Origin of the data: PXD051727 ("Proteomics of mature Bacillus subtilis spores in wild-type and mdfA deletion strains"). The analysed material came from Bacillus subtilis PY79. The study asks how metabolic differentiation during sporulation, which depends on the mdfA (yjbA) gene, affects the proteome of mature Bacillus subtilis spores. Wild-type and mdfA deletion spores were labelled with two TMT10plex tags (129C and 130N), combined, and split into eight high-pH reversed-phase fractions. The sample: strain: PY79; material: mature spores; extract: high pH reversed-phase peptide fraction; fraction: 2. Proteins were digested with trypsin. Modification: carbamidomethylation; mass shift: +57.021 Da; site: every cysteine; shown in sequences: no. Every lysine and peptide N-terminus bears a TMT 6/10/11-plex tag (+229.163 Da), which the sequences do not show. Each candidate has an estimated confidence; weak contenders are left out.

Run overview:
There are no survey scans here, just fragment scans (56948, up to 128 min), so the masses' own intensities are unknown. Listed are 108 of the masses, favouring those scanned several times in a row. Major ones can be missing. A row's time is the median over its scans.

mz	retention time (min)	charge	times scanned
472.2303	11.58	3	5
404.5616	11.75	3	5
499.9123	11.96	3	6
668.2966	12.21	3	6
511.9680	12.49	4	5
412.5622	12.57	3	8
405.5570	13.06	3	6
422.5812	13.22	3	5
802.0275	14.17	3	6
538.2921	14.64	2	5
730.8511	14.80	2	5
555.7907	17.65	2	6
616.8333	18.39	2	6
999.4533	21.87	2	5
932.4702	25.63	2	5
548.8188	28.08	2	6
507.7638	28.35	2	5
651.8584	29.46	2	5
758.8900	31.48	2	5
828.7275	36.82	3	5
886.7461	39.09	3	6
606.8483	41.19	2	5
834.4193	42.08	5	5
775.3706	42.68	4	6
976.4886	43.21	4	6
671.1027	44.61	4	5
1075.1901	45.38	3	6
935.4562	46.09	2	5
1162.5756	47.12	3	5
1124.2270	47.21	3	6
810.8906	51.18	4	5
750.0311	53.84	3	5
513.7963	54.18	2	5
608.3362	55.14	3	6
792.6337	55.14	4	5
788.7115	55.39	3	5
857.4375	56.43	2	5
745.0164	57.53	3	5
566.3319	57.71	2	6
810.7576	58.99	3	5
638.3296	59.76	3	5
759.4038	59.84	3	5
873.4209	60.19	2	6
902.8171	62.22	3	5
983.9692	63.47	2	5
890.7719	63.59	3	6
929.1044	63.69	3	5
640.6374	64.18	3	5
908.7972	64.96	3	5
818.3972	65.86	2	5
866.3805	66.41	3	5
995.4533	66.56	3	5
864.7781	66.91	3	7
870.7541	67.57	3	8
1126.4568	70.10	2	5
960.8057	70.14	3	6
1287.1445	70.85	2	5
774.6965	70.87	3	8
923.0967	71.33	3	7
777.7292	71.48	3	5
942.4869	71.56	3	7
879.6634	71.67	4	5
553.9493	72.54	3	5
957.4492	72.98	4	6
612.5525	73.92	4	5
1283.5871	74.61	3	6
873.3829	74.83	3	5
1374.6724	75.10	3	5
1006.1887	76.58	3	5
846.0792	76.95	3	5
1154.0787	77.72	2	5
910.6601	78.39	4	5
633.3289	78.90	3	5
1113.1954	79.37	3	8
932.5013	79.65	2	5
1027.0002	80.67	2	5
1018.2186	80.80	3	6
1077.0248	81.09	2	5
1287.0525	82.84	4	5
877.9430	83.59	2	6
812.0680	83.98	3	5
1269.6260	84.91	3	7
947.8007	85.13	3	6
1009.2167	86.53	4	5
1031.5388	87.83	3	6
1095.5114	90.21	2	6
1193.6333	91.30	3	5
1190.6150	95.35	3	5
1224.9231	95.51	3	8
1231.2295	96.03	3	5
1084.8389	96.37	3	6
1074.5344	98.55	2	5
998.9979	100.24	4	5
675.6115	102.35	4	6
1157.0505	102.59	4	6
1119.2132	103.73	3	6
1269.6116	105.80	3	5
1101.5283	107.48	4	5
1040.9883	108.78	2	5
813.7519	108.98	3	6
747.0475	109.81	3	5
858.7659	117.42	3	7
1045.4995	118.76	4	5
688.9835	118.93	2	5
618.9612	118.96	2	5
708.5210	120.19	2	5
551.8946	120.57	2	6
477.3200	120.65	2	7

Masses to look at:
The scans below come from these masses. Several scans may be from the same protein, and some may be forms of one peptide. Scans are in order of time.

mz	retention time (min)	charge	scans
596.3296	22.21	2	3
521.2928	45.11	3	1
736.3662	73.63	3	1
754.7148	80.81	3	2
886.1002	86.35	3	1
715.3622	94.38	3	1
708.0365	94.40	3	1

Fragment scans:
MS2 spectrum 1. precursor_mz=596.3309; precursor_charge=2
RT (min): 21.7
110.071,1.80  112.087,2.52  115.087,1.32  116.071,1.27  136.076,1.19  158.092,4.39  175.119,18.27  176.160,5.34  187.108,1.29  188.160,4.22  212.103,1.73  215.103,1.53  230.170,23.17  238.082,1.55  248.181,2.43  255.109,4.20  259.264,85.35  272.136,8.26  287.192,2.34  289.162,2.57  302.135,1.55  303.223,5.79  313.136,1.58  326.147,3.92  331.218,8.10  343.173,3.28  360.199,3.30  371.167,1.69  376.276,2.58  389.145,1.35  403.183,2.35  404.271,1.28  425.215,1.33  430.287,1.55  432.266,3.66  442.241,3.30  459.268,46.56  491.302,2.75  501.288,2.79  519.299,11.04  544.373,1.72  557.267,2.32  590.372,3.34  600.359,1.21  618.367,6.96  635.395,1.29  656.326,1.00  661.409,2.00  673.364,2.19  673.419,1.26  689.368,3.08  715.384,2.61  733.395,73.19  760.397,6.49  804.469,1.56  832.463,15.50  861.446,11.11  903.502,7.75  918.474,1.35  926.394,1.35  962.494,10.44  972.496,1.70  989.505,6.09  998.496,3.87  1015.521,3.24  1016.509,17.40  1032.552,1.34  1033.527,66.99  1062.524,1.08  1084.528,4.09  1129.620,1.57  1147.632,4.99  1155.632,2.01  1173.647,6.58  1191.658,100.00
Explained peaks:
- imm. R-NH3, 112.087
- y1-NH3, 158.092
- y1, 175.119
- cleaved tag, 230.170
- y2-NH3, 272.136
- y2, 289.162
- internal SVD, 302.135
- a1, 303.223
- b1, 331.218
- y3-NH3, 343.173
- y3, 360.199
- internal TSVD, 403.183
- a2, 404.271
- b2, 432.266
- y4-NH3, 442.241
- y4, 459.268
- a3, 491.302
- b3-H2O, 501.288
- b3, 519.299
- y5-NH3, 557.267
- a4, 590.372
- b4-H2O, 600.359
- b4, 618.367
- y6, 673.364
- b5-H2O, 715.384
- b5, 733.395
- y7, 760.397
- a6, 804.469
- b6, 832.463
- y8, 861.446
- b7, 903.502
- prec, 1191.658
Assignment: TTSVDVANR (confidence 99%)

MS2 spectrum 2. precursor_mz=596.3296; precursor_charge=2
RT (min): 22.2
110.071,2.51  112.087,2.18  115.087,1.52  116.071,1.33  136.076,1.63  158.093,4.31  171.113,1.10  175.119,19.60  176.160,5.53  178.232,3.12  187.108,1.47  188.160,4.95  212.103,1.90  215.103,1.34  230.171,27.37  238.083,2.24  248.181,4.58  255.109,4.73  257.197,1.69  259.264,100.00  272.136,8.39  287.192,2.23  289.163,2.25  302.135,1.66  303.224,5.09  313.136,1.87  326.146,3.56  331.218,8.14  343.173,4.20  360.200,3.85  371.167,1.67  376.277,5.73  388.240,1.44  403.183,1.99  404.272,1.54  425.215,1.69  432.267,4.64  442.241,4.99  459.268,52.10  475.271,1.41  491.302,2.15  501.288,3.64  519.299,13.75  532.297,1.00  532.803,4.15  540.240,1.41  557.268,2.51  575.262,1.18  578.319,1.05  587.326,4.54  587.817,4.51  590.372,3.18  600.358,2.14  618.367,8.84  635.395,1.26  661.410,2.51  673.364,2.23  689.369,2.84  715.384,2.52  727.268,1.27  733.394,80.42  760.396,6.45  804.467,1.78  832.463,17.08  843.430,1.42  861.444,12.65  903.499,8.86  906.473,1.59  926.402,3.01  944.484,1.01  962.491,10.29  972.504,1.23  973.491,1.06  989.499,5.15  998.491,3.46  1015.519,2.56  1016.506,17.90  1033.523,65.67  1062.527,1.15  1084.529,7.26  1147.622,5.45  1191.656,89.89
Same precursor as scan 1. Recurring here: that scan's b7, y1, y2, y3, y4, y6, y7 and y8.
Explained peaks:
- imm. R-NH3, 112.087
- y1-NH3, 158.093
- internal VA, 171.113
- y1, 175.119
- internal SV, 187.108
- internal VD, 215.103
- cleaved tag, 230.171
- y2-NH3, 272.136
- y2, 289.163
- internal SVD, 302.135
- a1, 303.224
- b1, 331.218
- y3-NH3, 343.173
- y3, 360.200
- internal TSVD, 403.183
- a2, 404.272
- b2, 432.267
- y4-NH3, 442.241
- y4, 459.268
- a3, 491.302
- b3-H2O, 501.288
- b3, 519.299
- y5-NH3, 557.268
- prec-H2O^2, 587.326
- prec-NH3^2, 587.817
- a4, 590.372
- b4-H2O, 600.358
- b4, 618.367
- y6, 673.364
- b5-H2O, 715.384
- b5, 733.394
- y7, 760.396
- a6, 804.467
- b6, 832.463
- y8-H2O, 843.430
- y8, 861.444
- b7, 903.499
- prec, 1191.656
Assignment: TTSVDVANR (confidence 99%)

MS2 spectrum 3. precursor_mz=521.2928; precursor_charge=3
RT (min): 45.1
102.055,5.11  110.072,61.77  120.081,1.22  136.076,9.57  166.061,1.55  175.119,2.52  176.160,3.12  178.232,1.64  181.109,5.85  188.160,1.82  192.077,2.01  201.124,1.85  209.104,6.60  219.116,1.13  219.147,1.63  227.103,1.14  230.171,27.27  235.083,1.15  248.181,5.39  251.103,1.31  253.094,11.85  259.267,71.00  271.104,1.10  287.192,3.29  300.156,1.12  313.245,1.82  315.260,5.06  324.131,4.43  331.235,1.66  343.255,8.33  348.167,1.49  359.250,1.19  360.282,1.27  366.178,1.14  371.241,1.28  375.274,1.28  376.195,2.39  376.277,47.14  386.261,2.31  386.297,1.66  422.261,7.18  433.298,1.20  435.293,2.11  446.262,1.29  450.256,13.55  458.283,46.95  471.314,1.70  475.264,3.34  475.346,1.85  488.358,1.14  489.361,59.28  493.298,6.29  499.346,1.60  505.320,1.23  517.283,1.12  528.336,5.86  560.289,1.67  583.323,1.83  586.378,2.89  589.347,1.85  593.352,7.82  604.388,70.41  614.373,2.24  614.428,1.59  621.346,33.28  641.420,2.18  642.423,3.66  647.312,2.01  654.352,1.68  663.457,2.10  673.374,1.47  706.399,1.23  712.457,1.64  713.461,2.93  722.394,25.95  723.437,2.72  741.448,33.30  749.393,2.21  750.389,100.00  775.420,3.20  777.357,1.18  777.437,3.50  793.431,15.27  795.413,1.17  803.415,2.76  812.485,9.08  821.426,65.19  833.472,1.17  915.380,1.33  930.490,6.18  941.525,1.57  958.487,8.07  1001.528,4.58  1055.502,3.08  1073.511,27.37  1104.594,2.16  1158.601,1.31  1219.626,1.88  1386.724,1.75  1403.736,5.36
Explained peaks:
- imm. E, 102.055
- imm. H, 110.072
- imm. Y, 136.076
- internal AH-CO, 181.109
- internal AH, 209.104
- cleaved tag, 230.171
- internal HD, 253.094
- a1, 315.260
- internal AHD, 324.131
- b1, 343.255
- y1-NH3, 359.250
- internal HDI, 366.178
- y1, 376.277
- b2, 458.283
- y2, 489.361
- y3-H2O, 586.378
- a3, 593.352
- y3, 604.388
- b3, 621.346
- a4, 722.394
- y4-H2O, 723.437
- y4, 741.448
- b4, 750.389
- a5, 793.431
- b5-H2O, 803.415
- y5, 812.485
- b5, 821.426
- a6, 930.490
- y6, 941.525
- b6, 958.487
- b7-H2O, 1055.502
- b7, 1073.511
- y7, 1104.594
- y8, 1219.626
Assignment: LDYEAHDIK (confidence 99%)
Probable co-eluting peptide: IQGIAAEGDVGSGR (3+, m/z 520.28): y1 175.119, y4 376.195, b2 471.314, y5 475.264, b3 528.336, b4 641.420, y7 647.312, b5 712.457

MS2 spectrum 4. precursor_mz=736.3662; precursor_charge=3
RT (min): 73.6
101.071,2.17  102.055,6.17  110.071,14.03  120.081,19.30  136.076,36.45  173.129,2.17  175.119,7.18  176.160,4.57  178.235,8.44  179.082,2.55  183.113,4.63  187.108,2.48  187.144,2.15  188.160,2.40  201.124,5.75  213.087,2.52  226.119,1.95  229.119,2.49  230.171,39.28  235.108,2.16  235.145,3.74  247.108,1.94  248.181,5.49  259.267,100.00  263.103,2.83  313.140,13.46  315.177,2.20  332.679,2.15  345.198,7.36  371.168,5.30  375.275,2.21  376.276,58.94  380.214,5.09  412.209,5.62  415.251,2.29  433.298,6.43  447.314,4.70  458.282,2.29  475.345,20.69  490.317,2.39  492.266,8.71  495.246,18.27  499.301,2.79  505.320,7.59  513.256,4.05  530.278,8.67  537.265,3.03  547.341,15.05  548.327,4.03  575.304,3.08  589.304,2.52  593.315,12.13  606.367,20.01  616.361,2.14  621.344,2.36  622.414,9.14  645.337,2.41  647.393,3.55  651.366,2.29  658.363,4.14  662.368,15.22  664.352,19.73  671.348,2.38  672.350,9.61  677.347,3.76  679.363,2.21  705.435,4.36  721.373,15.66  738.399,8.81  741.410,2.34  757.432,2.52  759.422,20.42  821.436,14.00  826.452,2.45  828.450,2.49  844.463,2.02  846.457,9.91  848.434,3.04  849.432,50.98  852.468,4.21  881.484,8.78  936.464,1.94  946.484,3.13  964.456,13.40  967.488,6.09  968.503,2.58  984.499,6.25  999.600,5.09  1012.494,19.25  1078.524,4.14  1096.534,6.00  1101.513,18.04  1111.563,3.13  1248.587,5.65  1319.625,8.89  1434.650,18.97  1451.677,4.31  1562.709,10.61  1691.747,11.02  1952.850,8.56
Explained peaks:
- imm. Q, 101.071
- imm. E, 102.055
- imm. F, 120.081
- imm. Y, 136.076
- cleaved tag, 230.171
- y1, 376.276
- y2, 475.345
- b2, 492.266
- b3-H2O, 575.304
- y8-H2O^2, 589.304
- b3, 593.315
- y3, 622.414
- b4, 664.352
- b5, 721.373
- a6, 821.436
- b6, 849.432
- y5, 852.468
- y6, 967.488
- a7, 984.499
- b7, 1012.494
- y7-H2O, 1078.524
- y7, 1096.534
- b8, 1111.563
Assignment: FDTAGQYVEDDDFVK (confidence 99%)

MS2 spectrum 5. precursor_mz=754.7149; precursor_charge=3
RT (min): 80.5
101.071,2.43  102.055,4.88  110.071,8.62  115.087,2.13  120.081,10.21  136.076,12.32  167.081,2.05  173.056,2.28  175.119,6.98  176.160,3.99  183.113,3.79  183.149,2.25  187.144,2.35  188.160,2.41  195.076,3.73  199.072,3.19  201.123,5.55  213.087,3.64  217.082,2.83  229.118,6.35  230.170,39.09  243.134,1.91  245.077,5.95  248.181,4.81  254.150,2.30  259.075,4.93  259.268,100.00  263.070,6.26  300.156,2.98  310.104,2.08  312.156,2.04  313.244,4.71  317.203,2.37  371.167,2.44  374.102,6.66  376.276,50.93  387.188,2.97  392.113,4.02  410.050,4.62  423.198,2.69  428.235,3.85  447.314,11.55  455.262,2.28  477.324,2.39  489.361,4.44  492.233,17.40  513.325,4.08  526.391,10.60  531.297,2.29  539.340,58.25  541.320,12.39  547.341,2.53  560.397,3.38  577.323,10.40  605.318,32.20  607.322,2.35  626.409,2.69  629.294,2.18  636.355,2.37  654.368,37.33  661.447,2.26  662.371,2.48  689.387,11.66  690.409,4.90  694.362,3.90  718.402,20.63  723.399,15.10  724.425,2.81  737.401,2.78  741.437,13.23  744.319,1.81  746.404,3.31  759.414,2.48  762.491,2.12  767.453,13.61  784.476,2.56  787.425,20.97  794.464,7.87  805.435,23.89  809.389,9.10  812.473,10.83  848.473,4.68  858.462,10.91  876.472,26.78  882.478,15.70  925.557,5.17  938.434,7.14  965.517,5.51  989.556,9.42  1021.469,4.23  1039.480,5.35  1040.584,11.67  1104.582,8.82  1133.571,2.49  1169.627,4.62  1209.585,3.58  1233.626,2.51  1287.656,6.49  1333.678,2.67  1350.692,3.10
Explained peaks:
- imm. E, 102.055
- imm. Y, 136.076
- internal IS-H2O, 183.113
- internal IS, 201.123
- internal DE-CO, 217.082
- internal LD, 229.118
- cleaved tag, 230.170
- internal DE, 245.077
- internal M[Oxidation]D, 263.070
- internal ALD, 300.156
- a1, 317.203
- internal DEM[Oxidation]-H2O, 374.102
- y1, 376.276
- internal SALD, 387.188
- internal DEM[Oxidation], 392.113
- b2-CH4SO, 428.235
- b2, 492.233
- y2, 539.340
- b3-CH4SO, 541.320
- a3, 577.323
- b3, 605.318
- y3-H2O, 636.355
- y3, 654.368
- a4, 690.409
- b4, 718.402
- b5-CH4SO, 741.437
- y4, 767.453
- b5-H2O, 787.425
- b5, 805.435
- b6-CH4SO, 812.473
- a6, 848.473
- b6-H2O, 858.462
- b6, 876.472
- y5, 882.478
- b7-CH4SO, 925.557
- y6-CH4SO, 965.517
- b7, 989.556
- b8-CH4SO, 1040.584
- b8, 1104.582
- b9-CH4SO, 1169.627
- y8-CH4SO, 1209.585
- b9, 1233.626
Assignment: DM[Oxidation]LISALDEM[Oxidation]DLDYK (confidence 99%)
Probable co-eluting peptide: EATYDETIDSFTTIAK (3+, m/z 755.06): y2 447.314, b3 531.297, y3 560.397, y4 661.447, b4 694.362, y5 762.491, b5 809.389, b6 938.434, b7 1039.480

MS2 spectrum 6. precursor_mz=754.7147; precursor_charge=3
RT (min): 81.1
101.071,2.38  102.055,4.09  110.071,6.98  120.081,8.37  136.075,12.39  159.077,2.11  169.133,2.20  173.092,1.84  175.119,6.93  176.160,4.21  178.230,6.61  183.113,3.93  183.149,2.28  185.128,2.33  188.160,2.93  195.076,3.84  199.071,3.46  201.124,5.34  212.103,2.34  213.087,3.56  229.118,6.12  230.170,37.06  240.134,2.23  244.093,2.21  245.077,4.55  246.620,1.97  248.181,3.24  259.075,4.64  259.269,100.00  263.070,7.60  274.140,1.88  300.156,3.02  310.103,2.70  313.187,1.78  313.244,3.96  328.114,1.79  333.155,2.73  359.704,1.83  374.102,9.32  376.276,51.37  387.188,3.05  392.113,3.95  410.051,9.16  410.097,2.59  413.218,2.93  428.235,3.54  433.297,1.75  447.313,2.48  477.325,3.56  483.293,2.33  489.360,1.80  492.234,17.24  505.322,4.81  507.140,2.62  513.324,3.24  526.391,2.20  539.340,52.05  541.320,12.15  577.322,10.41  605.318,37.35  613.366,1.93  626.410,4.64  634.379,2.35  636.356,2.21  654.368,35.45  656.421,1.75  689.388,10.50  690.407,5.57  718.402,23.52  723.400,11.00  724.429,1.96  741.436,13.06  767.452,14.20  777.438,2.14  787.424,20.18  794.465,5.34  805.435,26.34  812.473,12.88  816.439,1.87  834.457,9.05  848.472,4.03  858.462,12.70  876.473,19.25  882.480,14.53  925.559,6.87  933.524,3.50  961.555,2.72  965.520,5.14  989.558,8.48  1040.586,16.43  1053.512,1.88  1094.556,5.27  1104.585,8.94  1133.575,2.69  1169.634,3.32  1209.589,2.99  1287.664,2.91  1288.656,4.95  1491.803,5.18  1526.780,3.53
The same precursor as scan 5. Recurring here: scan 5's b6, b7, b8, y1, y2, y3, y4 and y5.
Explained peaks:
- imm. E, 102.055
- imm. Y, 136.075
- internal SA, 159.077
- internal IS-H2O, 183.113
- internal AL, 185.128
- internal IS, 201.124
- internal LD, 229.118
- cleaved tag, 230.170
- internal DE, 245.077
- internal M[Oxidation]D, 263.070
- internal ALD, 300.156
- internal DEM[Oxidation]-H2O, 374.102
- y1, 376.276
- internal SALD, 387.188
- internal DEM[Oxidation], 392.113
- b2-CH4SO, 428.235
- b2, 492.234
- internal DEM[Oxidation]D, 507.140
- y2, 539.340
- b3-CH4SO, 541.320
- a3, 577.322
- b3, 605.318
- y3-H2O, 636.356
- y3, 654.368
- a4, 690.407
- b4, 718.402
- b5-CH4SO, 741.436
- y4, 767.452
- a5, 777.438
- b5-H2O, 787.424
- b5, 805.435
- b6-CH4SO, 812.473
- a6, 848.472
- b6-H2O, 858.462
- b6, 876.473
- y5, 882.480
- b7-CH4SO, 925.559
- a7, 961.555
- y6-CH4SO, 965.520
- b7, 989.558
- b8-CH4SO, 1040.586
- y7-CH4SO, 1094.556
- b8, 1104.585
- b9-CH4SO, 1169.634
- y8-CH4SO, 1209.589
Assignment: DM[Oxidation]LISALDEM[Oxidation]DLDYK (confidence 99%)

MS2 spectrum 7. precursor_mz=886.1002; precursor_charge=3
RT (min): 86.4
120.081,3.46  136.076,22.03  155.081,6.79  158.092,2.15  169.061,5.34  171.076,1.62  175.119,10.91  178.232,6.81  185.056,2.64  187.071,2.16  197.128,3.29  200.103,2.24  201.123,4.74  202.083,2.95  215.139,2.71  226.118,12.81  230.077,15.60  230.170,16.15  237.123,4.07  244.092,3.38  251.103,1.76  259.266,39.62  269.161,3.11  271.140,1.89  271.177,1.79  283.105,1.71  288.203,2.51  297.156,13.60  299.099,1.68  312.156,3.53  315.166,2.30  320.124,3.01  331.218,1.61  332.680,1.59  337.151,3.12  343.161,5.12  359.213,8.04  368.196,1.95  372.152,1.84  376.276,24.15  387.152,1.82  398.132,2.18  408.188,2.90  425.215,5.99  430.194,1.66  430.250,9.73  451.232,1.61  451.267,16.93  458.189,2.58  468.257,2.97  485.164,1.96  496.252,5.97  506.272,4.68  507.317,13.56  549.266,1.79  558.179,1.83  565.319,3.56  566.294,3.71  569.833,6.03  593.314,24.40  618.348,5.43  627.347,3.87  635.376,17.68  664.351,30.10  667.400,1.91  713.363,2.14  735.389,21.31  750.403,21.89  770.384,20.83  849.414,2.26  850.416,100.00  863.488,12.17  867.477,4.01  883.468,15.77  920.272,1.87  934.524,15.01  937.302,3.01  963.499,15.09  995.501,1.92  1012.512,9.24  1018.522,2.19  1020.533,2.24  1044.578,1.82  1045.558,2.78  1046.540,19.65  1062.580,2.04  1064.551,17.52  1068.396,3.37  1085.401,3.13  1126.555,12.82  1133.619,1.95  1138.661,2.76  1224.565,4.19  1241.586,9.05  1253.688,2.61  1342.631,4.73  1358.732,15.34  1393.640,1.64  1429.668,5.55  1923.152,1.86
Explained peaks:
- imm. F, 120.081
- imm. Y, 136.076
- y1-NH3, 158.092
- y1, 175.119
- internal AD, 187.071
- internal IT-H2O, 197.128
- internal IT, 215.139
- cleaved tag, 230.170
- internal NE, 244.092
- internal YS, 251.103
- y2-NH3, 271.177
- y2, 288.203
- internal GFD, 320.124
- a1, 331.218
- b1, 359.213
- b2, 430.250
- y3, 451.267
- y4-NH3, 549.266
- a3, 565.319
- y4, 566.294
- b3, 593.314
- b4, 664.351
- y5, 713.363
- b5, 735.389
- y6, 770.384
- b6, 850.416
- y7, 883.468
- b7, 963.499
- y8, 1012.512
- b8-H2O, 1046.540
- b8, 1064.551
- y9, 1126.555
Assignment: EAYAADITYSTNNELGFDYLR via the M+1 peak (confidence 90%)

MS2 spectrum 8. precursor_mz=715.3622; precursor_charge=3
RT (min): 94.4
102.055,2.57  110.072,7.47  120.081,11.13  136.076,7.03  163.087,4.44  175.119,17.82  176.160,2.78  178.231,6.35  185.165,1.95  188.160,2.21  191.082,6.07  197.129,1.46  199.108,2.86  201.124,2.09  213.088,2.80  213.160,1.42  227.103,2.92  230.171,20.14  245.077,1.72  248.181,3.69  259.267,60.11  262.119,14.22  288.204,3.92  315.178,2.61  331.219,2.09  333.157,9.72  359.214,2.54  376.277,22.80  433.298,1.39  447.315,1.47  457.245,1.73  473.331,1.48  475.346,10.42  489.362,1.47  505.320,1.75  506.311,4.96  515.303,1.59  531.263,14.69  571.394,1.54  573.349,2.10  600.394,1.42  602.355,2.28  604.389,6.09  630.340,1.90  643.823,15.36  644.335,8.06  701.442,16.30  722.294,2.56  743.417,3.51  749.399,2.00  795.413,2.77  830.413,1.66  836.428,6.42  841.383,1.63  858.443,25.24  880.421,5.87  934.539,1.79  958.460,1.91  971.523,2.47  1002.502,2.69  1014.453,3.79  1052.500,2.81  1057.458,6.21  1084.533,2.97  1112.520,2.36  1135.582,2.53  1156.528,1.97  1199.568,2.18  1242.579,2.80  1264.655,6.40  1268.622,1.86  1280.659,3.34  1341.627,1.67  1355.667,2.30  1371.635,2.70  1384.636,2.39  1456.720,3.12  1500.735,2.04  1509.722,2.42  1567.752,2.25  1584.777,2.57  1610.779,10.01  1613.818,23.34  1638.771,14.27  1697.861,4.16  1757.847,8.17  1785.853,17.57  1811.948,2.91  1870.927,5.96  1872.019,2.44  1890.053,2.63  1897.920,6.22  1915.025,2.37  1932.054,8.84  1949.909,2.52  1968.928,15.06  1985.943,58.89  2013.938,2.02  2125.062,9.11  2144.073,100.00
Explained peaks:
- imm. E, 102.055
- imm. F, 120.081
- y1, 175.119
- cleaved tag, 230.171
- a1, 331.219
- b1, 359.214
- y4, 506.311
- b3, 531.263
- y12^2, 643.823
- b5, 743.417
- y7, 749.399
- y8, 836.428
- b6, 858.443
- b7, 971.523
- y10-NH3, 1057.458
- y11-NH3, 1156.528
- y12-H2O, 1268.622
- y13-NH3, 1384.636
- y14, 1500.735
- b13, 1509.722
- a14, 1610.779
- y15, 1613.818
- b14, 1638.771
- a15, 1757.847
- b15, 1785.853
- prec, 2144.073
Assignment: EGDLVDIVSESGGEFLAR with a sodium ion in place of a proton (+21.982 Da) (unlocalised) (confidence 90%)

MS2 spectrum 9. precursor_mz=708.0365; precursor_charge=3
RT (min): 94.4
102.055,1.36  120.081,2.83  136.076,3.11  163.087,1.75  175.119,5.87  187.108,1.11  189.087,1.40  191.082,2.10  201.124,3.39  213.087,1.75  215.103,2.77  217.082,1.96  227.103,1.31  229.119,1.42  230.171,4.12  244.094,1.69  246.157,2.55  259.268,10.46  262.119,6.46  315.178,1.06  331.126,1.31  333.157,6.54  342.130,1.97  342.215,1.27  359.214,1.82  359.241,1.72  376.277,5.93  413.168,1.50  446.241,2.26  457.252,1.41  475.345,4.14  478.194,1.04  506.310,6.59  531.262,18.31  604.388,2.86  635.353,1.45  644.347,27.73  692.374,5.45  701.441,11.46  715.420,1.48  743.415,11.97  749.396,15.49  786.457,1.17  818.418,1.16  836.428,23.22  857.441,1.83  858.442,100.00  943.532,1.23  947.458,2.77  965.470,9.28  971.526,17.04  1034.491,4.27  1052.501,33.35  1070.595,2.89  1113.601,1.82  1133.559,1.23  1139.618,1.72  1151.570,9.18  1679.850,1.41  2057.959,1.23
Compared with scan 8, the neutral mass is about 21.98 Da lighter. The peaks in common include scan 8's b3, b5, b6, b7, y1, y4, y7 and y8.
Explained peaks:
- imm. E, 102.055
- imm. F, 120.081
- y1, 175.119
- internal VS, 187.108
- internal SE-CO, 189.087
- internal DL-CO, 201.124
- internal VD, 215.103
- internal SE, 217.082
- internal DL, 229.119
- cleaved tag, 230.171
- internal GGE, 244.094
- y2, 246.157
- internal ESGG, 331.126
- y3-NH3, 342.215
- b1, 359.214
- y3, 359.241
- y4, 506.310
- b3, 531.262
- y5, 635.353
- b4, 644.347
- y6, 692.374
- a5, 715.420
- b5, 743.415
- y7, 749.396
- y8-H2O, 818.418
- y8, 836.428
- b6, 858.442
- a7, 943.532
- y9-H2O, 947.458
- y9, 965.470
- b7, 971.526
- y10-H2O, 1034.491
- y10, 1052.501
- b8, 1070.595
- y11-H2O, 1133.559
- b9-H2O, 1139.618
- y11, 1151.570
Assignment: EGDLVDIVSESGGEFLAR (confidence 99%)

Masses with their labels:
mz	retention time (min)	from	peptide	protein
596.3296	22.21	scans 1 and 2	TTSVDVANR	ywbD
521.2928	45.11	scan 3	LDYEAHDIK	ywbD
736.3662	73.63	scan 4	FDTAGQYVEDDDFVK	ywbD
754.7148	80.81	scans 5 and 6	DM[Oxidation]LISALDEM[Oxidation]DLDYK	ywbD
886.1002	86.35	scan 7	EAYAADITYSTNNELGFDYLR via the M+1 peak	secA
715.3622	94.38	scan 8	EGDLVDIVSESGGEFLAR with a sodium ion in place of a proton (+21.982 Da) (unlocalised)	ywbD
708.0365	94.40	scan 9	EGDLVDIVSESGGEFLAR	ywbD

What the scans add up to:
- Scans 1, 2, 3, 4, 5, 6, 8 and 9: 5 peptides of Putative ribosomal RNA large subunit methyltransferase YwbD (ywbD, P39587). These scans cover residues 35-52, 138-152, 160-174, 246-254 and 268-276 of its 396 residues.